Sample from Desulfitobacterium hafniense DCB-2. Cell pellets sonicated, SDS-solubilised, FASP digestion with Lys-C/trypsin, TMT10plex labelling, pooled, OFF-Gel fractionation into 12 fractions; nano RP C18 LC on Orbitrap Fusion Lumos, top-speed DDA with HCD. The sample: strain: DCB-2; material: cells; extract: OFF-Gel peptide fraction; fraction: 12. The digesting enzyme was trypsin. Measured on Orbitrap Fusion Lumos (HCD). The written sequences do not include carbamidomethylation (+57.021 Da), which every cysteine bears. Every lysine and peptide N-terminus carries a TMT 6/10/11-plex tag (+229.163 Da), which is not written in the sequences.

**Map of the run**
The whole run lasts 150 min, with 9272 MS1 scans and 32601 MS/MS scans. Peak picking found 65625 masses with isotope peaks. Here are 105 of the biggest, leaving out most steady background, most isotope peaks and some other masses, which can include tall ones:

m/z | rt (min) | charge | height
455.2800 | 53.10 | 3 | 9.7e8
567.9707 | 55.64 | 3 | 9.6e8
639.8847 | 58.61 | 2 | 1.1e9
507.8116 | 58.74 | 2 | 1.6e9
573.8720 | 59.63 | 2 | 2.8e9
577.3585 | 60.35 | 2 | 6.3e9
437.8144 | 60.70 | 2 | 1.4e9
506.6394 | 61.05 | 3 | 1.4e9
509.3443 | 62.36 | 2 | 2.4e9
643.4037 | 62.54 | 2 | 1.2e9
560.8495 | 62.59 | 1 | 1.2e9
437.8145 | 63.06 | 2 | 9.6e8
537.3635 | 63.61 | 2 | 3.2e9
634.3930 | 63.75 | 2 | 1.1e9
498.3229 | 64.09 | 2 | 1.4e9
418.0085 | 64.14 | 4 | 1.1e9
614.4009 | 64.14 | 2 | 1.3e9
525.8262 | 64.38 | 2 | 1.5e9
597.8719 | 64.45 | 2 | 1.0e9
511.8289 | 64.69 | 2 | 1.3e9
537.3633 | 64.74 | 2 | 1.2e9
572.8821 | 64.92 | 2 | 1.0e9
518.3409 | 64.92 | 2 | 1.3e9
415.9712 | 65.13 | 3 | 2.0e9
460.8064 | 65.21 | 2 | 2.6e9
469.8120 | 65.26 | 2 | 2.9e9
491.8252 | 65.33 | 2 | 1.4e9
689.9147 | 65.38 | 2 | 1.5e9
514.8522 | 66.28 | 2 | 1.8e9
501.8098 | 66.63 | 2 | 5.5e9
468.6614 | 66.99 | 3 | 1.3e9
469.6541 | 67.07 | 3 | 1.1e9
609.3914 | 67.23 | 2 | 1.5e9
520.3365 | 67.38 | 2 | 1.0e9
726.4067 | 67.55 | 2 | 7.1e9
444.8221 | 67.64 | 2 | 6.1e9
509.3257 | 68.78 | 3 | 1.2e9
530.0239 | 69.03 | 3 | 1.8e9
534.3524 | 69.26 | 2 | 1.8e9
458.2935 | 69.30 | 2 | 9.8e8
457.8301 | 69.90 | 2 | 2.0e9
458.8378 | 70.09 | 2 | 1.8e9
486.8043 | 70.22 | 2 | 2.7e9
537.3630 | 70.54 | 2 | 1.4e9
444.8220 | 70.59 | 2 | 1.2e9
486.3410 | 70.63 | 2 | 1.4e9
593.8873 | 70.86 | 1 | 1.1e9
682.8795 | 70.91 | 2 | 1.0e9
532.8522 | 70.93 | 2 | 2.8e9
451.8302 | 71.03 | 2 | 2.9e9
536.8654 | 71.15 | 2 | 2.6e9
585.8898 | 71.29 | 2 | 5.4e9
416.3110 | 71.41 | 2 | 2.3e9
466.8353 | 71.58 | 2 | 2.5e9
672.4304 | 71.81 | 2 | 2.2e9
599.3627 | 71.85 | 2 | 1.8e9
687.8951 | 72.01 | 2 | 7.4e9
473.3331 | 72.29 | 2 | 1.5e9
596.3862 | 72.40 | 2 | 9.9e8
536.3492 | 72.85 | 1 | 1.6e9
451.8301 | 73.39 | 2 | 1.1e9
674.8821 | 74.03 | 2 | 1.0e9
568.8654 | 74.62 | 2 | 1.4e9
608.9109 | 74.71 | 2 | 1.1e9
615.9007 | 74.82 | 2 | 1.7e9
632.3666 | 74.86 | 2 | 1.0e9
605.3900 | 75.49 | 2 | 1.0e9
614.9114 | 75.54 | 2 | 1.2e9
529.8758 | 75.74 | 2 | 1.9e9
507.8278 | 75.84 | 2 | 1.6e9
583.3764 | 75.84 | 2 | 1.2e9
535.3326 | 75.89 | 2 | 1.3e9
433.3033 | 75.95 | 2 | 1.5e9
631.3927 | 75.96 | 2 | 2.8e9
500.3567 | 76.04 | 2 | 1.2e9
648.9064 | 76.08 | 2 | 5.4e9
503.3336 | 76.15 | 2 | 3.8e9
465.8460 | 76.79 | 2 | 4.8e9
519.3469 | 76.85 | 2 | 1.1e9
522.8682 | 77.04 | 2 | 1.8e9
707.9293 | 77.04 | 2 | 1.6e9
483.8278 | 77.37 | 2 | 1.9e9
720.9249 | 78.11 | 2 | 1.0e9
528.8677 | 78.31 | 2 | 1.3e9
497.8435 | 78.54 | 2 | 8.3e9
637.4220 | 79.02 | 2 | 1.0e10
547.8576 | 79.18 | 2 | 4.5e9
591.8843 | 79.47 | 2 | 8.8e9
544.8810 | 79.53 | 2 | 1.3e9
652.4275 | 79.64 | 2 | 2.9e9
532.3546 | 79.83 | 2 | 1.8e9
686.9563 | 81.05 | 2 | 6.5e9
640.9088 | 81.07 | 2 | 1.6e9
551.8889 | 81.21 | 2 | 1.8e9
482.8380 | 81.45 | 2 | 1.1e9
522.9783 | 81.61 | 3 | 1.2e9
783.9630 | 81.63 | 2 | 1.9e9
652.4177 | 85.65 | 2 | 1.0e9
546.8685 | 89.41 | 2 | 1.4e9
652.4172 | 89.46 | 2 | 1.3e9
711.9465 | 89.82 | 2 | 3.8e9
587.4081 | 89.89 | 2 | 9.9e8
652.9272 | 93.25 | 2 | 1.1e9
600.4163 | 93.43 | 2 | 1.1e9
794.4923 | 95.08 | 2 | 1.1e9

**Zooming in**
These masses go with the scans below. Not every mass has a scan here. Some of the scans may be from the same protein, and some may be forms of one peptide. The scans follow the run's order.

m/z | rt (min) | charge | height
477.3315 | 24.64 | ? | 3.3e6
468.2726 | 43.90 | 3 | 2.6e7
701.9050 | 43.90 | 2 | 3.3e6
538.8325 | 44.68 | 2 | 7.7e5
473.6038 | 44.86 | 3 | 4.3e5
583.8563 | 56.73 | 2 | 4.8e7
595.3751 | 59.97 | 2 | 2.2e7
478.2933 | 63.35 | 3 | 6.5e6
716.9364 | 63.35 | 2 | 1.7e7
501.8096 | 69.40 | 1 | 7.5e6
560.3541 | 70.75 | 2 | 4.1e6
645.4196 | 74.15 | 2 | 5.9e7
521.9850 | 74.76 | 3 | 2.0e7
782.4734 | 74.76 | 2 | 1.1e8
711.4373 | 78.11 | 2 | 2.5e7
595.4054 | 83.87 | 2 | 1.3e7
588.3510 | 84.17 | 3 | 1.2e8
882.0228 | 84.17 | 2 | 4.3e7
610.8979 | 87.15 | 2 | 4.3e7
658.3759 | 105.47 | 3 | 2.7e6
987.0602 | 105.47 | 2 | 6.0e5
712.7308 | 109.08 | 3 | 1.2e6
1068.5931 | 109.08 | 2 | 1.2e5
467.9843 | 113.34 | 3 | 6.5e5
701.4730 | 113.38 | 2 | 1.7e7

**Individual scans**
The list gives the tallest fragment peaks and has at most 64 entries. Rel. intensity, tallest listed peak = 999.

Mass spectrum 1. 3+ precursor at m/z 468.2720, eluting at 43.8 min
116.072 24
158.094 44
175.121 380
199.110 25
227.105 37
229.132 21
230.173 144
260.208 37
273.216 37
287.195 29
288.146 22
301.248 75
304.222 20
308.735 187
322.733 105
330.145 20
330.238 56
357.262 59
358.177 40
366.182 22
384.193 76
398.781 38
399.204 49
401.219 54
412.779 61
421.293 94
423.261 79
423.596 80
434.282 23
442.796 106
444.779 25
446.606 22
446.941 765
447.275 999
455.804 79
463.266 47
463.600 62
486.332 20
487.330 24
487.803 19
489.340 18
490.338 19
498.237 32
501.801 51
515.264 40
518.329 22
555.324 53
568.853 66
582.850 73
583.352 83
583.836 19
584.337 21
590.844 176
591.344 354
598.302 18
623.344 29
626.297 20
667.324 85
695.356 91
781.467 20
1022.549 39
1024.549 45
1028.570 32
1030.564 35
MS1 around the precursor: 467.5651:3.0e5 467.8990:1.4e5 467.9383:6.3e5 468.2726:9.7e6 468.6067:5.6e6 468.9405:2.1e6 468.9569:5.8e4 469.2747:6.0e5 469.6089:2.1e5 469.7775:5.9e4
Leading candidate: GKPM[Oxidation]NPER
Confidence in the match: 99%
Source protein: Zinc metalloprotease (Dhaf_3701, B8FR30)
Fragment ions:
158.094	y1-NH3
175.121	y1
230.173	tag ion
287.195	b1
322.733	b2^2+
384.193	y3-NH3
401.219	y3
444.779	b4^2+
446.941	parent-CH4SO^3+
447.275	parent-CH4SO^3+ isotope
498.237	y4-NH3
501.801	b5^2+
515.264	y4
598.302	y5-CH4SO
695.356	y6-CH4SO

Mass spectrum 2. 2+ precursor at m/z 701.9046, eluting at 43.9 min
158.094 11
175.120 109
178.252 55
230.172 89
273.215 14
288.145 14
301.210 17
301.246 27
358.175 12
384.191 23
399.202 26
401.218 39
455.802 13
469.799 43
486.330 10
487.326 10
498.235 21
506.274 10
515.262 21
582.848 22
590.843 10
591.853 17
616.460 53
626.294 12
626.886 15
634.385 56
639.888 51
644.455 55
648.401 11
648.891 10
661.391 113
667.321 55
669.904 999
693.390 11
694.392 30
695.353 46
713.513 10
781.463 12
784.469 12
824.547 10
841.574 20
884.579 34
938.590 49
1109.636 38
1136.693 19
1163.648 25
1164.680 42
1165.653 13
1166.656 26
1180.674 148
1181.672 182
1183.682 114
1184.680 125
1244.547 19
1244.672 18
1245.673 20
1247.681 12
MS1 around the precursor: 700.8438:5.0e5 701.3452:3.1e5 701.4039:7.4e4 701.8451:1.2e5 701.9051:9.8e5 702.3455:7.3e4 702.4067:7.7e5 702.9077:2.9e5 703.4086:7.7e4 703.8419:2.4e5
Same neutral mass as scan 1, at another charge and at about the same time. Shared peaks include scan 1's y1, y3 and y4.
Leading candidate: GKPM[Oxidation]NPER
Confidence in the match: 90%
Source protein: Zinc metalloprotease (Dhaf_3701, B8FR30)
Fragment ions:
158.094	y1-NH3
175.120	y1
230.172	tag ion
384.191	y3-NH3
401.218	y3
498.235	y4-NH3
515.262	y4
616.460	a2
644.455	b2
693.390	parent-NH3^2+
713.513	a3
1164.680	b7-CH4SO

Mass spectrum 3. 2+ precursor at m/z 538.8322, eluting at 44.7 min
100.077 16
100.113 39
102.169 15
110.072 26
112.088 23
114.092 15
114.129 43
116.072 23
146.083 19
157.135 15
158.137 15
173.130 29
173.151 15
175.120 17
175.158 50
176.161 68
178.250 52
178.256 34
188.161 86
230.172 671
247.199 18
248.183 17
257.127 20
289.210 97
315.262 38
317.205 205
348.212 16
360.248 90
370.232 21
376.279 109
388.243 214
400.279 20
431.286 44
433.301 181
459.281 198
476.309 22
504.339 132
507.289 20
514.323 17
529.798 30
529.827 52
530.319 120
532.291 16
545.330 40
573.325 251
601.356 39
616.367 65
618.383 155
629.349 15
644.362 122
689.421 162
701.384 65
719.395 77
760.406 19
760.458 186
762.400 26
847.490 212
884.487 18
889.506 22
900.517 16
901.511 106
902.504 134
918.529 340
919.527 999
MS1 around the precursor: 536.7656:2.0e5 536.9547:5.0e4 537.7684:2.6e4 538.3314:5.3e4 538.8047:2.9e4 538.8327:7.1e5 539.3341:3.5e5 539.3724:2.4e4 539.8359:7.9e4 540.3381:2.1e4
Leading candidate: SAANAGK
Confidence in the match: 99%
Source protein: Urocanate reductase (Dhaf_3960, B8FSI5)
Fragment ions:
230.172	tag ion
257.127	int. AAN
289.210	a1
317.205	b1
360.248	a2
370.232	b2-H2O
376.279	y1
388.243	b2
431.286	a3
433.301	y2
459.281	b3
504.339	y3
529.827	parent-H2O^2+
530.319	parent-NH3^2+
545.330	a4
573.325	b4
601.356	y4-NH3
616.367	a5
618.383	y4
644.362	b5
689.421	y5
701.384	b6
760.458	y6

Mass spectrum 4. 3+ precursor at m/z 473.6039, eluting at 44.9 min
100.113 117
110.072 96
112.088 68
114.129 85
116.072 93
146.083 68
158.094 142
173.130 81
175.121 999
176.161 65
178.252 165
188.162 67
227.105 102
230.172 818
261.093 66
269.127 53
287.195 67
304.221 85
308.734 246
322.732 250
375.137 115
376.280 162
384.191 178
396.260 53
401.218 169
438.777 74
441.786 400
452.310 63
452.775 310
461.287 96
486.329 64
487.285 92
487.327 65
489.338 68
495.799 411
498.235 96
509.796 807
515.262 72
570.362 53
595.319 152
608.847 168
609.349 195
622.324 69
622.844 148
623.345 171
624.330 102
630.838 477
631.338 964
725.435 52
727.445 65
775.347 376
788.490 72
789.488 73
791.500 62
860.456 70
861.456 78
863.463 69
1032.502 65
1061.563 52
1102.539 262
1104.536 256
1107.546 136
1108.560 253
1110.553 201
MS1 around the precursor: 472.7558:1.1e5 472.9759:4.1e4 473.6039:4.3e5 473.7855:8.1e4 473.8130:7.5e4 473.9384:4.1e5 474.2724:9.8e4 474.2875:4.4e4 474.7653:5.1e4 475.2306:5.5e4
Against scan 2, this peptide measures about 16.00 Da heavier. Recurring here: scan 2's y1, y3 and y4.
Leading candidate: GKPM[Dioxidation]NPER
Confidence in the match: 90%
Source protein: Zinc metalloprotease (Dhaf_3701, B8FR30)
Fragment ions:
112.088	imm(R-NH3)
158.094	y1-NH3
175.121	y1
230.172	tag ion
287.195	b1
322.732	b2^2+
375.137	int. PM[Dioxidation]N
384.191	y3-NH3
401.218	y3
452.775	b4^2+
498.235	y4-NH3
509.796	b5^2+
515.262	y4
622.844	b7^2+
623.345	b7^2+ isotope
775.347	y6

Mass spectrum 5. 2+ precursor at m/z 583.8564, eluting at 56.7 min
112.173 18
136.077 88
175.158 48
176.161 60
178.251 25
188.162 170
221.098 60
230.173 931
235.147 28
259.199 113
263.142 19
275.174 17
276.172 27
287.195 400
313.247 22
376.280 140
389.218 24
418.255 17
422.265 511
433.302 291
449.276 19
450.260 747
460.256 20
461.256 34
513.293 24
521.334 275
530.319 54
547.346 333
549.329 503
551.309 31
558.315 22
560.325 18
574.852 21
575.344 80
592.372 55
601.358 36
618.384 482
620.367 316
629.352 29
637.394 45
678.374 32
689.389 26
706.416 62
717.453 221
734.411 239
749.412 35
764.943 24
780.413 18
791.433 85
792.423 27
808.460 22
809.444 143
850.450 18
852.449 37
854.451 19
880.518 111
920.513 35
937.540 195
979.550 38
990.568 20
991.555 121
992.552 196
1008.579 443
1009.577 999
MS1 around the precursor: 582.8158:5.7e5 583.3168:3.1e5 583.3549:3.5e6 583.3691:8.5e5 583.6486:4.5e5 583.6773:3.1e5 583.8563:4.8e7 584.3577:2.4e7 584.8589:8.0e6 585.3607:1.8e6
Leading candidate: GYVANGK
Confidence in the match: 99%
Source protein: Urocanate reductase (Dhaf_3960, B8FSI5)
Fragment ions:
136.077	imm(Y)
230.173	tag ion
235.147	int. YV-CO
259.199	a1
263.142	int. YV
287.195	b1
376.280	y1
422.265	a2
433.302	y2
450.260	b2
521.334	a3
530.319	y3-NH3
547.346	y3
549.329	b3
574.852	parent-H2O^2+
575.344	parent-NH3^2+
592.372	a4
601.358	y4-NH3
618.384	y4
620.367	b4
706.416	a5
717.453	y5
734.411	b5
791.433	b6
880.518	y6

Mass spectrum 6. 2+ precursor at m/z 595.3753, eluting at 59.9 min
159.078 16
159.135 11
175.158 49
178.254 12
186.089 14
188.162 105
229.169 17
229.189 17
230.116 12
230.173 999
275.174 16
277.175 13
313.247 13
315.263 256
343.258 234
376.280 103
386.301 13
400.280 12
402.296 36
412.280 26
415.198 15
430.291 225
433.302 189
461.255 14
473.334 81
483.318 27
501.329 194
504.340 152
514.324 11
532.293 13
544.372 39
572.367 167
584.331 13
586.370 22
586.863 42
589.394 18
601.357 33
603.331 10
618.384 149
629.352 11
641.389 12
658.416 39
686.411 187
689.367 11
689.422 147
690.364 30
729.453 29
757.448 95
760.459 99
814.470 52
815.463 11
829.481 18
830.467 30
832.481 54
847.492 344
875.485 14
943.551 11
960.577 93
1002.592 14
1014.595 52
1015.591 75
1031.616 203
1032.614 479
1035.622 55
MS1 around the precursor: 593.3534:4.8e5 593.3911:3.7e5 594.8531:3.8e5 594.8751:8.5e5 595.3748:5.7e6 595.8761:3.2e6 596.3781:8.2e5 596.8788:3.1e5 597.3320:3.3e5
Against scan 3, this peptide measures about 113.09 Da heavier. The peaks in common include scan 3's y1, y2, y3, y4, y5 and y6. Moved by the same mass: scan 3's b1 to 430.291 (b2 here), b2 to 501.329 (b3 here), b3 to 572.367 (b4 here), b4 to 686.411 (b5 here), b5 to 757.448 (b6 here).
Leading candidate: ISAANAGK
Confidence in the match: 99%
Source protein: Urocanate reductase (Dhaf_3960, B8FSI5)
Fragment ions:
159.078	int. SA
186.089	int. AN
230.116	int. SAA
230.173	tag ion
315.263	a1
343.258	b1
376.280	y1
402.296	a2
412.280	b2-H2O
430.291	b2
433.302	y2
473.334	a3
483.318	b3-H2O
501.329	b3
504.340	y3
544.372	a4
572.367	b4
586.370	parent-H2O^2+
586.863	parent-NH3^2+
601.357	y4-NH3
618.384	y4
658.416	a5
686.411	b5
689.422	y5
729.453	a6
757.448	b6
760.459	y6
814.470	b7
829.481	y7-H2O
830.467	y7-NH3
847.492	y7

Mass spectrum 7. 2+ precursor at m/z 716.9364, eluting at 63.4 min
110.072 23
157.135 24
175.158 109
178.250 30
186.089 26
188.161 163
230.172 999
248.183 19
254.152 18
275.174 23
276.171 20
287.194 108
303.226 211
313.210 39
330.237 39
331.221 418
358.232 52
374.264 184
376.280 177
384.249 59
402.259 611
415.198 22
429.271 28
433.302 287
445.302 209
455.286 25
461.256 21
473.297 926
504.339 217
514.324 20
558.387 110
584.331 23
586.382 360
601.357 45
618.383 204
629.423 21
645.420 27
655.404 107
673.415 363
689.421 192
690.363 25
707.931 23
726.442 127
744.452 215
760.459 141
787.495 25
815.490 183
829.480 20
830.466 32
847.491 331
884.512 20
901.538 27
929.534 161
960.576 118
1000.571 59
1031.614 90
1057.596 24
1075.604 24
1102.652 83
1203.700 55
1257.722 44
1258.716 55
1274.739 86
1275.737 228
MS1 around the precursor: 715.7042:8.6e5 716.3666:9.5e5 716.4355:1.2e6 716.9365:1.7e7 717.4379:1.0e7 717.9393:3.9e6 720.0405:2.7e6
Relative to scan 6, this peptide measures about 243.12 Da heavier. Recurring here: that scan's y1, y2, y3, y4, y5, y6 and y7. Shifted by that mass: scan 6's b1 to 586.382 (b4 here), b2 to 673.415 (b5 here), b3 to 744.452 (b6 here), b4 to 815.490 (b7 here), b5 to 929.534 (b8 here).
Leading candidate: TAAISAANAGK
Confidence in the match: 99%
Source protein: Urocanate reductase (Dhaf_3960, B8FSI5)
Fragment ions:
186.089	int. AN
230.172	tag ion
303.226	a1
331.221	b1
374.264	a2
376.280	y1
384.249	b2-H2O
402.259	b2
433.302	y2
445.302	a3
455.286	b3-H2O
473.297	b3
504.339	y3
558.387	a4
586.382	b4
601.357	y4-NH3
618.383	y4
645.420	a5
655.404	b5-H2O
673.415	b5
689.421	y5
707.931	parent-H2O^2+
726.442	b6-H2O
744.452	b6
760.459	y6
787.495	a7
815.490	b7
829.480	y7-H2O
830.466	y7-NH3
847.491	y7
901.538	a8
929.534	b8
960.576	y8
1000.571	b9
1031.614	y9
1057.596	b10
1102.652	y10

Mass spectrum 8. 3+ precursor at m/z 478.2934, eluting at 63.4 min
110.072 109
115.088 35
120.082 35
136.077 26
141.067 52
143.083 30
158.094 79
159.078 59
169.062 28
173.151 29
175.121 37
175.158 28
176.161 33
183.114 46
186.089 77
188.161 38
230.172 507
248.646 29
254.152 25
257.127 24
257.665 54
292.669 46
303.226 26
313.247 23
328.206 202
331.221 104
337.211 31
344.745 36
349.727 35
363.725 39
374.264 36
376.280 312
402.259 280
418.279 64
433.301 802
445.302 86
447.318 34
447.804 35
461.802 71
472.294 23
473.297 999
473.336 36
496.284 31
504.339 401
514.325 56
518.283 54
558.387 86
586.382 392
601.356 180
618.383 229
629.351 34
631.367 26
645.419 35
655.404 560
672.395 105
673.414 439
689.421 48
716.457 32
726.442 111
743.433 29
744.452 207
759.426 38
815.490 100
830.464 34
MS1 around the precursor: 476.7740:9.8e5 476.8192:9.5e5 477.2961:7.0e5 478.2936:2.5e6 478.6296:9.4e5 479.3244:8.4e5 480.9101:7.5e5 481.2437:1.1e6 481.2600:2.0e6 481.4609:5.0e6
Same neutral mass as scan 7, at another charge and at about the same time. The peaks in common include that scan's b5, b6, b7, y1, y2, y3, y4 and y5.
Leading candidate: TAAISAANAGK
Confidence in the match: 99%
Source protein: Urocanate reductase (Dhaf_3960, B8FSI5)
Fragment ions:
115.088	int. AA-CO
141.067	int. SA-H2O
143.083	int. AA
158.094	int. AN-CO
159.078	int. SA
186.089	int. AN
230.172	tag ion
257.127	int. AAN
303.226	a1
331.221	b1
374.264	a2
376.280	y1
402.259	b2
433.301	y2
445.302	a3
472.294	parent-H2O^3+
473.297	b3
504.339	y3
558.387	a4
586.382	b4
601.356	y4-NH3
618.383	y4
645.419	a5
655.404	b5-H2O
672.395	y5-NH3
673.414	b5
689.421	y5
716.457	a6
726.442	b6-H2O
743.433	y6-NH3
744.452	b6
815.490	b7
830.464	y7-NH3

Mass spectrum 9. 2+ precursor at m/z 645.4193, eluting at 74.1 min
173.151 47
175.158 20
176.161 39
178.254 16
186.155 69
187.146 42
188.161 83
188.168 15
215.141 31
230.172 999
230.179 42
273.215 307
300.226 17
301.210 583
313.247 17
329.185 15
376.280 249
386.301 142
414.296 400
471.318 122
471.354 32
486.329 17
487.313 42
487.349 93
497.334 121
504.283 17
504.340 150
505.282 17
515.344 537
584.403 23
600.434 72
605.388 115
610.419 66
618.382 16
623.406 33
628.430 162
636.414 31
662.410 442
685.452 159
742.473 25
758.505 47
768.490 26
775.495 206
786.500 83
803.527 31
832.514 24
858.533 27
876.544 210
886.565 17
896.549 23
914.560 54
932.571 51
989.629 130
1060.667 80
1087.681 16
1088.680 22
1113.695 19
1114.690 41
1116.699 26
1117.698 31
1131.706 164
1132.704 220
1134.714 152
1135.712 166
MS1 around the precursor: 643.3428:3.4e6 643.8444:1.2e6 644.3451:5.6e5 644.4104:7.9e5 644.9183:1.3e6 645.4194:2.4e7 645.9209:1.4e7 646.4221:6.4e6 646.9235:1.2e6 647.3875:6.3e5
Leading candidate: ALTIGTQK
Confidence in the match: 99%
Source protein: Zinc metalloprotease (Dhaf_3701, B8FR30)
Fragment ions:
187.146	int. LT-CO
215.141	int. LT
230.172	tag ion
273.215	a1
301.210	b1
376.280	y1
386.301	a2
414.296	b2
486.329	y2-H2O
487.313	y2-NH3
487.349	a3
497.334	b3-H2O
504.340	y2
515.344	b3
600.434	a4
605.388	y3
610.419	b4-H2O
628.430	b4
636.414	parent-H2O^2+
662.410	y4
685.452	b5
758.505	a6
768.490	b6-H2O
775.495	y5
786.500	b6
858.533	y6-H2O
876.544	y6
886.565	a7
896.549	b7-H2O
914.560	b7
989.629	y7

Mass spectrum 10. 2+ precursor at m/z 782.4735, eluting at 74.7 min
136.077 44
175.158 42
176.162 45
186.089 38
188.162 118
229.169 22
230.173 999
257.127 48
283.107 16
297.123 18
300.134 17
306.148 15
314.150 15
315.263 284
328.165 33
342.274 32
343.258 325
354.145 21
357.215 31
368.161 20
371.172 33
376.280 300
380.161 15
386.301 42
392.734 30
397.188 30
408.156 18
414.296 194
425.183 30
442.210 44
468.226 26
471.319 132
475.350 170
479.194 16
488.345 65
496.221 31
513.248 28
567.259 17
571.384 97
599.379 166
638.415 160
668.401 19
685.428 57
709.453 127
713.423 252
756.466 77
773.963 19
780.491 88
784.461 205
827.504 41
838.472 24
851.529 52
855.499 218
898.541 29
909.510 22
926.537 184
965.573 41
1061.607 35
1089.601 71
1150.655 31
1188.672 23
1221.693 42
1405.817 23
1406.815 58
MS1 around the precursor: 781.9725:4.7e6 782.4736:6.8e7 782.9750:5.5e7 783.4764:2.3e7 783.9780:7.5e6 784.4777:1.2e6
Leading candidate: IAGQNAAAYVK
Confidence in the match: 99%
Source protein: Urocanate reductase (Dhaf_3960, B8FSI5)
Fragment ions:
136.077	imm(Y)
186.089	int. GQ
230.173	tag ion
257.127	int. AGQ
300.134	int. GQN
306.148	int. AAY
314.150	int. QNA
315.263	a1
328.165	int. NAAA
343.258	b1
371.172	int. AGQN
376.280	y1
386.301	a2
414.296	b2
471.319	b3
475.350	y2
571.384	a4
599.379	b4
638.415	y3
685.428	a5
709.453	y4
713.423	b5
756.466	a6
773.963	parent-NH3^2+
780.491	y5
784.461	b6
827.504	a7
838.472	b7-NH3
851.529	y6
855.499	b7
898.541	a8
909.510	b8-NH3
926.537	b8
965.573	y7
1061.607	a9
1089.601	b9
1150.655	y9
1188.672	b10
1221.693	y10

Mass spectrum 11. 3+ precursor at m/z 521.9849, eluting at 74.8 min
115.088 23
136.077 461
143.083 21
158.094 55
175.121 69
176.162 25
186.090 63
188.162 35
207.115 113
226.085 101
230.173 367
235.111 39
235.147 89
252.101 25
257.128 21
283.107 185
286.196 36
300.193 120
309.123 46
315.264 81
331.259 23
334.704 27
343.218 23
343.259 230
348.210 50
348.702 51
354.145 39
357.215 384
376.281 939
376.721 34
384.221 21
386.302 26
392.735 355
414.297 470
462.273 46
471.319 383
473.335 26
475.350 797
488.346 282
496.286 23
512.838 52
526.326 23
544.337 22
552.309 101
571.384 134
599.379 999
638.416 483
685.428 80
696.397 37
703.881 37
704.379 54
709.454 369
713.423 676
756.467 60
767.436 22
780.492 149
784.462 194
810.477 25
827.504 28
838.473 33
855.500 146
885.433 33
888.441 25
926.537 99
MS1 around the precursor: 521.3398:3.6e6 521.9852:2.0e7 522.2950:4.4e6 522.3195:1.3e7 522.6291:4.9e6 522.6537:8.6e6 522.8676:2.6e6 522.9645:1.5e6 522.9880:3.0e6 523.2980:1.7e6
The same neutral mass as scan 10, in a different charge state and at about the same time. Recurring here: scan 10's b6, b7, b8, y1, y2, y3, y4 and y5.
Leading candidate: IAGQNAAAYVK
Confidence in the match: 99%
Source protein: Urocanate reductase (Dhaf_3960, B8FSI5)
Fragment ions:
115.088	int. AA-CO
136.077	imm(Y)
143.083	int. AA
158.094	int. GQ-CO
186.090	int. GQ
207.115	int. AY-CO
230.173	tag ion
235.111	int. AY
257.128	int. AGQ
315.264	a1
343.259	b1
376.281	y1
384.221	y9^3+
386.302	a2
414.297	b2
471.319	b3
475.350	y2
571.384	a4
599.379	b4
638.416	y3
685.428	a5
696.397	b5-NH3
709.454	y4
713.423	b5
756.467	a6
767.436	b6-NH3
780.492	y5
784.462	b6
827.504	a7
838.473	b7-NH3
855.500	b7
926.537	b8

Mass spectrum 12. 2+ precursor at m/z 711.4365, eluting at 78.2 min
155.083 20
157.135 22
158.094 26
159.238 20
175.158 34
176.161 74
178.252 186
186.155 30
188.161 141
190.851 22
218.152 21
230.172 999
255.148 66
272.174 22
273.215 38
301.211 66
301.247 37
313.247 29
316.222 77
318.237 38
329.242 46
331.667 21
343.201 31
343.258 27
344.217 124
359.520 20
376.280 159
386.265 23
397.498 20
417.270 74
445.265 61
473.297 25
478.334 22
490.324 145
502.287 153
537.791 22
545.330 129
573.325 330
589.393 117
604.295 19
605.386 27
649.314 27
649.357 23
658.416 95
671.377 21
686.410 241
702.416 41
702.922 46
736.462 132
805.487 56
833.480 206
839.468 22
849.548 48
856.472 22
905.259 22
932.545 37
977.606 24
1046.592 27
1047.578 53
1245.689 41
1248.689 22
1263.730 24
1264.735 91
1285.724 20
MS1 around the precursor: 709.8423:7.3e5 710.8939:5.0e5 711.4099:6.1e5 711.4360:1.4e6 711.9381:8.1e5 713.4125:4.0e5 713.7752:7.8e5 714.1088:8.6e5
Leading candidate: NTGAIFVNK
Confidence in the match: 99%
Source protein: Urocanate reductase (Dhaf_3960, B8FSI5)
Fragment ions:
230.172	tag ion
316.222	a1
343.201	int. TGAI
344.217	b1
376.280	y1
417.270	a2
445.265	b2
473.297	y2-NH3
490.324	y2
502.287	b3
545.330	a4
573.325	b4
589.393	y3
658.416	a5
686.410	b5
702.922	parent-NH3^2+
736.462	y4
805.487	a6
833.480	b6
849.548	y5
932.545	b7
977.606	y7
1046.592	b8

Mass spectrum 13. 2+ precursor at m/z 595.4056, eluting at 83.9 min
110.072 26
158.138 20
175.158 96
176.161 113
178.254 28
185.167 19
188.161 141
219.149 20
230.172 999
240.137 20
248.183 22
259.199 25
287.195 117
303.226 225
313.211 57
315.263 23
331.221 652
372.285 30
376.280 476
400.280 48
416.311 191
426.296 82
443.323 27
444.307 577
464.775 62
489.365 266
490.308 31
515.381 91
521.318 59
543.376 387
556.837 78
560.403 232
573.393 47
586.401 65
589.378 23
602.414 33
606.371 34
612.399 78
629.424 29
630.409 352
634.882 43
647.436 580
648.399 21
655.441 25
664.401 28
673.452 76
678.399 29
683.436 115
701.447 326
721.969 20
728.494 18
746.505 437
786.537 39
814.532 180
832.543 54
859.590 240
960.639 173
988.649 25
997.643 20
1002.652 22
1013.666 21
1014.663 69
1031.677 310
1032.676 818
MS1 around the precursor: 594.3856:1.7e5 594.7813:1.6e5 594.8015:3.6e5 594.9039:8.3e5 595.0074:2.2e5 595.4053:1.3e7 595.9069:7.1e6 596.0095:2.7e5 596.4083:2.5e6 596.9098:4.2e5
Leading candidate: TIVSALK
Confidence in the match: 99%
Source protein: Urocanate reductase (Dhaf_3960, B8FSI5)
Fragment ions:
230.172	tag ion
303.226	a1
331.221	b1
376.280	y1
416.311	a2
426.296	b2-H2O
444.307	b2
489.365	y2
515.381	a3
543.376	b3
560.403	y3
586.401	parent-H2O^2+
602.414	a4
612.399	b4-H2O
629.424	y4-H2O
630.409	b4
647.436	y4
673.452	a5
683.436	b5-H2O
701.447	b5
728.494	y5-H2O
746.505	y5
786.537	a6
814.532	b6
859.590	y6

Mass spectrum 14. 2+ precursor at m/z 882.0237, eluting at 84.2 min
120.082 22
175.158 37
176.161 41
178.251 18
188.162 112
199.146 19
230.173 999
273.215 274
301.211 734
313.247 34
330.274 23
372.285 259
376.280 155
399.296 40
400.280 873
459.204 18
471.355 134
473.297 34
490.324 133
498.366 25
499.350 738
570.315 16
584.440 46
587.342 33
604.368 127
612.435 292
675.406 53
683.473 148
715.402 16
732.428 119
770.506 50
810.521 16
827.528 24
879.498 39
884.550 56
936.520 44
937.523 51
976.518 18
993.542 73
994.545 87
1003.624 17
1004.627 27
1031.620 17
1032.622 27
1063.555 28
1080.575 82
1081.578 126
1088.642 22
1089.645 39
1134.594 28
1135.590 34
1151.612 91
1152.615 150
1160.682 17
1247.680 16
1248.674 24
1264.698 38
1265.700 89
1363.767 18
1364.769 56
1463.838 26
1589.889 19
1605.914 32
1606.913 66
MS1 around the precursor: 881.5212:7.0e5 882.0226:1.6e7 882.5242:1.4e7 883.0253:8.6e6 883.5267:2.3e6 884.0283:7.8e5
Leading candidate: AVVIASGGFGANNK
Confidence in the match: 99%
Source protein: Urocanate reductase (Dhaf_3960, B8FSI5)
Fragment ions:
120.082	imm(F)
199.146	int. VV
230.173	tag ion
273.215	a1
301.211	b1
372.285	a2
376.280	y1
400.280	b2
471.355	a3
473.297	y2-NH3
490.324	y2
499.350	b3
584.440	a4
587.342	y3-NH3
604.368	y3
612.435	b4
675.406	y4
683.473	b5
715.402	y5-NH3
732.428	y5
770.506	b6
827.528	b7
879.498	y6
884.550	b8
936.520	y7
937.523	y7 isotope
976.518	y8-NH3
993.542	y8
994.545	y8 isotope
1003.624	a9
1031.620	b9
1063.555	y9-NH3
1080.575	y9
1088.642	b10
1134.594	y10-NH3
1135.590	y10-NH3 isotope
1151.612	y10
1247.680	y11-NH3
1248.674	y11-NH3 isotope
1264.698	y11
1363.767	y12

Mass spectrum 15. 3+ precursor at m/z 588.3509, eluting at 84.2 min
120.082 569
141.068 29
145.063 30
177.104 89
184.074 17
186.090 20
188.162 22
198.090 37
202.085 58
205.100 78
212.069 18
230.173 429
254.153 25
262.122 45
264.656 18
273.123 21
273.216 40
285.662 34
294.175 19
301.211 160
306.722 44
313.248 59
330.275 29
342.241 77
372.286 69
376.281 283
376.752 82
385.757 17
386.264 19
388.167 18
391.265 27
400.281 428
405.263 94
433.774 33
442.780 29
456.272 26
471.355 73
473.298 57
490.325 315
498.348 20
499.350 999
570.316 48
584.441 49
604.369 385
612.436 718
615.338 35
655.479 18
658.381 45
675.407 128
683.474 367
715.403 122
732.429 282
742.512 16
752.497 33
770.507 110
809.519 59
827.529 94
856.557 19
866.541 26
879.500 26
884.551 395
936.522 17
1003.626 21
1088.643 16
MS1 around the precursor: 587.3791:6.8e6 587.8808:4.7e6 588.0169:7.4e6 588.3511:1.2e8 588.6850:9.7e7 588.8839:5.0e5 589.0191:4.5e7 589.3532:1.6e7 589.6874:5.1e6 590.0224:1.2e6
Same neutral mass as scan 14, in a different charge state and at about the same time. The peaks in common include scan 14's b10, y1, y2, y3, y4, y5, y6 and y7.
Leading candidate: AVVIASGGFGANNK
Confidence in the match: 99%
Source protein: Urocanate reductase (Dhaf_3960, B8FSI5)
Fragment ions:
120.082	imm(F)
145.063	int. SG
177.104	int. GF-CO
184.074	int. SGG-H2O
186.090	int. AN
202.085	int. SGG
205.100	int. GF
230.173	tag ion
262.122	int. GGF
273.123	int. ASGG
273.216	a1
294.175	y3-NH3^2+
301.211	b1
372.286	a2
376.281	y1
400.281	b2
471.355	a3
473.298	y2-NH3
490.325	y2
499.350	b3
584.441	a4
604.369	y3
612.436	b4
655.479	a5
658.381	y4-NH3
675.407	y4
683.474	b5
715.403	y5-NH3
732.429	y5
742.512	a6
752.497	b6-H2O
770.507	b6
809.519	b7-H2O
827.529	b7
856.557	a8
866.541	b8-H2O
879.500	y6
884.551	b8
936.522	y7
1088.643	b10

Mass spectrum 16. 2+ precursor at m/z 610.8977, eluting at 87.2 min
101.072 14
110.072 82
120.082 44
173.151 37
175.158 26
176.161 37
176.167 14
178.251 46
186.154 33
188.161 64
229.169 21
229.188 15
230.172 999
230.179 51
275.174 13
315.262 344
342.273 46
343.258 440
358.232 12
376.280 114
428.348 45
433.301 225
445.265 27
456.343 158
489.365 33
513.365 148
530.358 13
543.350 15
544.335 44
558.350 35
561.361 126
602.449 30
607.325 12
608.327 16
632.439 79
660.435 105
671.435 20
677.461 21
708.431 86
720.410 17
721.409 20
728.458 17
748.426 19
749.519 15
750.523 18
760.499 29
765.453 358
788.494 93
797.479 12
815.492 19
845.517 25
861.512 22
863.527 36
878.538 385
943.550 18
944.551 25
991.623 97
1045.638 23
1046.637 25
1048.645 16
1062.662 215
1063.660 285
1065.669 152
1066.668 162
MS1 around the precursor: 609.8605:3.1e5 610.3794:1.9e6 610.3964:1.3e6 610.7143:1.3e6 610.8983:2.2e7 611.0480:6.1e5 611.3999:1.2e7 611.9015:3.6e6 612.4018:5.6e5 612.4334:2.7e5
Leading candidate: IIGFQGK
Confidence in the match: 99%
Source protein: Zinc metalloprotease (Dhaf_3701, B8FR30)
Fragment ions:
101.072	imm(Q)
120.082	imm(F)
230.172	tag ion
315.262	a1
343.258	b1
376.280	y1
428.348	a2
433.301	y2
456.343	b2
513.365	b3
543.350	y3-H2O
544.335	y3-NH3
561.361	y3
632.439	a4
660.435	b4
708.431	y4
748.426	y5-NH3
760.499	a5
765.453	y5
788.494	b5
845.517	b6
861.512	y6-NH3
878.538	y6

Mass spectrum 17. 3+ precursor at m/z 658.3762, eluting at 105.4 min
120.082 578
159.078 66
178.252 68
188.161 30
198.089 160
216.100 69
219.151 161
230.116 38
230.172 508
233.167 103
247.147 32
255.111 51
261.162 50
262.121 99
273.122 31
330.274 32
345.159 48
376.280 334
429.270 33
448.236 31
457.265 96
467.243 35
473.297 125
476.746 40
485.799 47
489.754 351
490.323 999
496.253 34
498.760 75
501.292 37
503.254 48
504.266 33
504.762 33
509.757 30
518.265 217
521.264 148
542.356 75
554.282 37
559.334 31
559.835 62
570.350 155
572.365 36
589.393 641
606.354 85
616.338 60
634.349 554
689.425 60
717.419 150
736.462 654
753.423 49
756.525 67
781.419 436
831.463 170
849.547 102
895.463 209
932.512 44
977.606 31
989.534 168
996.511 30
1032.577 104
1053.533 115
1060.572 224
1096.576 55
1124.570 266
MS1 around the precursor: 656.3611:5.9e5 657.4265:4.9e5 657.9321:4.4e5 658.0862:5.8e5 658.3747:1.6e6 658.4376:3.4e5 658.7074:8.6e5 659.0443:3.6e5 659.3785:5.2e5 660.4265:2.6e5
Compared with scan 12, this peptide measures about 551.25 Da heavier. The peaks in common include that scan's y1, y2, y3, y4, y5 and y7. Shifted by that mass: scan 12's b1 to 895.463 (b6 here), b2 to 996.511 (b7 here), b3 to 1053.533 (b8 here), b4 to 1124.570 (b9 here).
Leading candidate: M[Oxidation]GSLFNTGAIFVNK
Confidence in the match: 99%
Source protein: Urocanate reductase (Dhaf_3960, B8FSI5)
Fragment ions:
120.082	imm(F)
159.078	int. TG
198.089	int. NT-H2O
216.100	int. NT
219.151	int. FV-CO
230.116	int. TGA
230.172	tag ion
233.167	int. LF-CO
247.147	int. FV
255.111	int. NTG-H2O
261.162	int. LF
262.121	int. FN
273.122	int. NTG
376.280	y1
457.265	b3-CH4SO
473.297	y2-NH3
490.323	y2
503.254	b3-H2O
521.264	b3
570.350	b4-CH4SO
572.365	y3-NH3
589.393	y3
606.354	a4
616.338	b4-H2O
634.349	b4
717.419	b5-CH4SO
736.462	y4
753.423	a5
781.419	b5
831.463	b6-CH4SO
849.547	y5
895.463	b6
932.512	b7-CH4SO
977.606	y7
989.534	b8-CH4SO
996.511	b7
1053.533	b8
1060.572	b9-CH4SO
1096.576	a9
1124.570	b9

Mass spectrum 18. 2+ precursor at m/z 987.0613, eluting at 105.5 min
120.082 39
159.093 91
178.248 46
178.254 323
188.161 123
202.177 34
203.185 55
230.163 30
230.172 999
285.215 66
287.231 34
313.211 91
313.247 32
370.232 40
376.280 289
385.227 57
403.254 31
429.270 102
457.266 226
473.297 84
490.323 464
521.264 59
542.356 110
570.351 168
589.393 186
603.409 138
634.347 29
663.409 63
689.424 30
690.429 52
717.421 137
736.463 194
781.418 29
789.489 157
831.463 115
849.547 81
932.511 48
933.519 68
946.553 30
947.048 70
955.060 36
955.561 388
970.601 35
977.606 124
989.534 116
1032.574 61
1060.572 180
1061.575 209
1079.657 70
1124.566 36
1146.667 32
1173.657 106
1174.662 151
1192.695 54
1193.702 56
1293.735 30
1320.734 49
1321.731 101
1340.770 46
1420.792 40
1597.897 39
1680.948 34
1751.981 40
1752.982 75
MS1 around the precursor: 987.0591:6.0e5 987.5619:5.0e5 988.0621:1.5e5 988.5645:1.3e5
Same neutral mass as scan 17, at another charge and at about the same time. Recurring here: scan 17's b5, b9, y1, y2, y3, y4, y5 and y7.
Leading candidate: M[Oxidation]GSLFNTGAIFVNK
Confidence in the match: 99%
Source protein: Urocanate reductase (Dhaf_3960, B8FSI5)
Fragment ions:
120.082	imm(F)
230.172	tag ion
370.232	b2-CH4SO
376.280	y1
457.266	b3-CH4SO
473.297	y2-NH3
490.323	y2
521.264	b3
570.351	b4-CH4SO
589.393	y3
634.347	b4
717.421	b5-CH4SO
736.463	y4
781.418	b5
831.463	b6-CH4SO
849.547	y5
932.511	b7-CH4SO
955.060	parent-CH4SO^2+
977.606	y7
989.534	b8-CH4SO
1060.572	b9-CH4SO
1061.575	b9-CH4SO isotope
1124.566	b9
1173.657	b10-CH4SO
1174.662	b10-CH4SO isotope
1192.695	y9
1193.702	y9 isotope
1320.734	b11-CH4SO

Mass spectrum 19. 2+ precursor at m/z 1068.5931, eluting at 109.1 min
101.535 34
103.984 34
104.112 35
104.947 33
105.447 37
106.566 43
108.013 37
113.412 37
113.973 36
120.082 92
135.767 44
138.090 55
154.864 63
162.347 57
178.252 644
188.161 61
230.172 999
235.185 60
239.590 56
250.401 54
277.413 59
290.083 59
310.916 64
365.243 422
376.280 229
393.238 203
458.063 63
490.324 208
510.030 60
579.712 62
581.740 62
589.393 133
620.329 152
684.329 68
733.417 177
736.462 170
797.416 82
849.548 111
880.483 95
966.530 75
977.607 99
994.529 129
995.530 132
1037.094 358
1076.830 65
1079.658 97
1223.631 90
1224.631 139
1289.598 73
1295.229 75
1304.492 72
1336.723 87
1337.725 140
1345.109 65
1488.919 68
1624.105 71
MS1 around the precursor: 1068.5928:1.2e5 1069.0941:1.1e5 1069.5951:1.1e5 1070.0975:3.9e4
Compared with scan 18, this peptide measures about 163.06 Da heavier. The peaks in common include scan 18's y1, y2, y3, y4, y5 and y7. Shifted by that mass: scan 18's b3 to 684.329 (b4 here), b4 to 797.416 (b5 here).
Leading candidate: YM[Oxidation]GSLFNTGAIFVNK
Confidence in the match: 99%
Source protein: Urocanate reductase (Dhaf_3960, B8FSI5)
Fragment ions:
120.082	imm(F)
230.172	tag ion
365.243	a1
376.280	y1
393.238	b1
490.324	y2
589.393	y3
620.329	b4-CH4SO
684.329	b4
733.417	b5-CH4SO
736.462	y4
797.416	b5
849.548	y5
880.483	b6-CH4SO
977.607	y7
994.529	b7-CH4SO
995.530	b7-CH4SO isotope
1223.631	b10-CH4SO
1336.723	b11-CH4SO
1337.725	b11-CH4SO isotope

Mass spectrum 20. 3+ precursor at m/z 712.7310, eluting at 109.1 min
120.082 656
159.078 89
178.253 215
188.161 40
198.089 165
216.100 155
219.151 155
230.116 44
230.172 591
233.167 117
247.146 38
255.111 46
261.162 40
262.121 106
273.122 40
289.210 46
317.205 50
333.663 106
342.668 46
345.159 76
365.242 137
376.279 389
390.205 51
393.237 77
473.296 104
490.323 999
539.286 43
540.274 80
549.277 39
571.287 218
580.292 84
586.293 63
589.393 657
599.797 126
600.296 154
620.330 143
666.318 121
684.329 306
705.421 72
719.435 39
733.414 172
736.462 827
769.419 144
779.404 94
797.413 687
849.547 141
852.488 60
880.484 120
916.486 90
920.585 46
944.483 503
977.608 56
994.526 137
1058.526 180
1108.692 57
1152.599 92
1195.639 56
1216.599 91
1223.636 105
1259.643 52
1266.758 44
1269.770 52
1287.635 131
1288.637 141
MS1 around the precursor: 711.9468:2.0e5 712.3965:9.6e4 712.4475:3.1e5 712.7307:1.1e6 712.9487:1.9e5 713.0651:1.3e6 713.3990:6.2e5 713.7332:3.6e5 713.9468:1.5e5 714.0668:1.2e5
The same neutral mass as scan 19, in a different charge state and at about the same time. The peaks in common include scan 19's b4, b5, y1, y2, y3, y4, y5 and y7.
Leading candidate: YM[Oxidation]GSLFNTGAIFVNK
Confidence in the match: 99%
Source protein: Urocanate reductase (Dhaf_3960, B8FSI5)
Fragment ions:
120.082	imm(F)
159.078	int. TG
198.089	int. NT-H2O
216.100	int. NT
219.151	int. FV-CO
230.116	int. TGA
230.172	tag ion
233.167	int. LF-CO
247.146	int. FV
255.111	int. NTG-H2O
261.162	int. LF
262.121	int. FN
273.122	int. NTG
365.242	a1
376.279	y1
393.237	b1
473.296	y2-NH3
490.323	y2
540.274	b2
589.393	y3
620.330	b4-CH4SO
666.318	b4-H2O
684.329	b4
719.435	y4-NH3
733.414	b5-CH4SO
736.462	y4
769.419	a5
779.404	b5-H2O
797.413	b5
849.547	y5
880.484	b6-CH4SO
916.486	a6
920.585	y6
944.483	b6
977.608	y7
994.526	b7-CH4SO
1058.526	b7
1152.599	b9-CH4SO
1216.599	b9
1223.636	b10-CH4SO
1259.643	a10
1287.635	b10
1288.637	b10 isotope

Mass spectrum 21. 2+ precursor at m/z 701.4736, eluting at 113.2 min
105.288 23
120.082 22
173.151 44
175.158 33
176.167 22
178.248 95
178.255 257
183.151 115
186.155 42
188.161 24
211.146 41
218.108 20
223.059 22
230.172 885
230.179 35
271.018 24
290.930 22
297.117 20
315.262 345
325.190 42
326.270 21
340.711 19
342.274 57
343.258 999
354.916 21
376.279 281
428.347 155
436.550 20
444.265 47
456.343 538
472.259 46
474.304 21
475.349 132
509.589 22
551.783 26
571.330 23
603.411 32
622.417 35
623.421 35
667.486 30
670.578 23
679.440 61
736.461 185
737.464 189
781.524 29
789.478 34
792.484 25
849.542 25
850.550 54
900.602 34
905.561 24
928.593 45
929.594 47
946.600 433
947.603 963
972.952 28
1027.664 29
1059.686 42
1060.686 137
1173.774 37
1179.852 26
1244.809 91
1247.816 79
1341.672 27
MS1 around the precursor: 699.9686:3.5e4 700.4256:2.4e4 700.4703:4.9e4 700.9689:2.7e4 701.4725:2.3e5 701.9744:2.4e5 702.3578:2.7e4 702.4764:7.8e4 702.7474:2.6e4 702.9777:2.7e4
Leading candidate: LIPLGGFVK
Confidence in the match: 99%
Source protein: Zinc metalloprotease (Dhaf_3701, B8FR30)
Fragment ions:
120.082	imm(F)
183.151	int. IP-CO
211.146	int. IP
230.172	tag ion
315.262	a1
325.190	int. PLGG
343.258	b1
376.279	y1
428.347	a2
456.343	b2
472.259	int. PLGGF
475.349	y2
571.330	int. PLGGFV
622.417	y3
679.440	y4
736.461	y5
849.542	y6
946.600	y7
1059.686	y8

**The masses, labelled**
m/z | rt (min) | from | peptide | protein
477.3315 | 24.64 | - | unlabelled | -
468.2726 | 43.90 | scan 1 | GKPM[Oxidation]NPER | Zinc metalloprotease (B8FR30)
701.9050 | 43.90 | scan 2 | GKPM[Oxidation]NPER | Zinc metalloprotease (B8FR30)
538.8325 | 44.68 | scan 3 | SAANAGK | Urocanate reductase (B8FSI5)
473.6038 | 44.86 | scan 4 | GKPM[Dioxidation]NPER | Zinc metalloprotease (B8FR30)
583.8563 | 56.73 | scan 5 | GYVANGK | Urocanate reductase (B8FSI5)
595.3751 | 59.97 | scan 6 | ISAANAGK | Urocanate reductase (B8FSI5)
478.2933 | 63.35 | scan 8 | TAAISAANAGK | Urocanate reductase (B8FSI5)
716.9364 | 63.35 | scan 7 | TAAISAANAGK | Urocanate reductase (B8FSI5)
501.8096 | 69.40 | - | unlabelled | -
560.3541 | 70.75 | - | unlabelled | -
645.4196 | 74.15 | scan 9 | ALTIGTQK | Zinc metalloprotease (B8FR30)
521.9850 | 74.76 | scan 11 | IAGQNAAAYVK | Urocanate reductase (B8FSI5)
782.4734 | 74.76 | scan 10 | IAGQNAAAYVK | Urocanate reductase (B8FSI5)
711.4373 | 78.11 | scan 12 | NTGAIFVNK | Urocanate reductase (B8FSI5)
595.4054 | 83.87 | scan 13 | TIVSALK | Urocanate reductase (B8FSI5)
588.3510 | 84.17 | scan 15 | AVVIASGGFGANNK | Urocanate reductase (B8FSI5)
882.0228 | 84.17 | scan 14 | AVVIASGGFGANNK | Urocanate reductase (B8FSI5)
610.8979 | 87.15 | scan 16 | IIGFQGK | Zinc metalloprotease (B8FR30)
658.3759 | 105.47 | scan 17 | M[Oxidation]GSLFNTGAIFVNK | Urocanate reductase (B8FSI5)
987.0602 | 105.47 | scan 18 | M[Oxidation]GSLFNTGAIFVNK | Urocanate reductase (B8FSI5)
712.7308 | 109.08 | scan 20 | YM[Oxidation]GSLFNTGAIFVNK | Urocanate reductase (B8FSI5)
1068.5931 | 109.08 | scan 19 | YM[Oxidation]GSLFNTGAIFVNK | Urocanate reductase (B8FSI5)
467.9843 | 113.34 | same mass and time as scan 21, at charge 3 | LIPLGGFVK | Zinc metalloprotease (B8FR30)
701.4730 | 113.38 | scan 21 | LIPLGGFVK | Zinc metalloprotease (B8FR30)

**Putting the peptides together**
- Scans 1, 2, 4, 9, 16 and 21: 4 peptides of Zinc metalloprotease (Dhaf_3701, B8FR30). These scans cover residues 44-50, 58-66, 194-201 and 315-322 of its 354 residues.
- Scans 3, 5, 6, 7, 8, 10, 11, 12, 13, 14, 15, 17, 18, 19 and 20: 10 peptides of Urocanate reductase (Dhaf_3960, B8FSI5). These scans cover residues 160-170, 270-276, 320-333, 390-404, 482-488 and 567-577 of its 577 residues.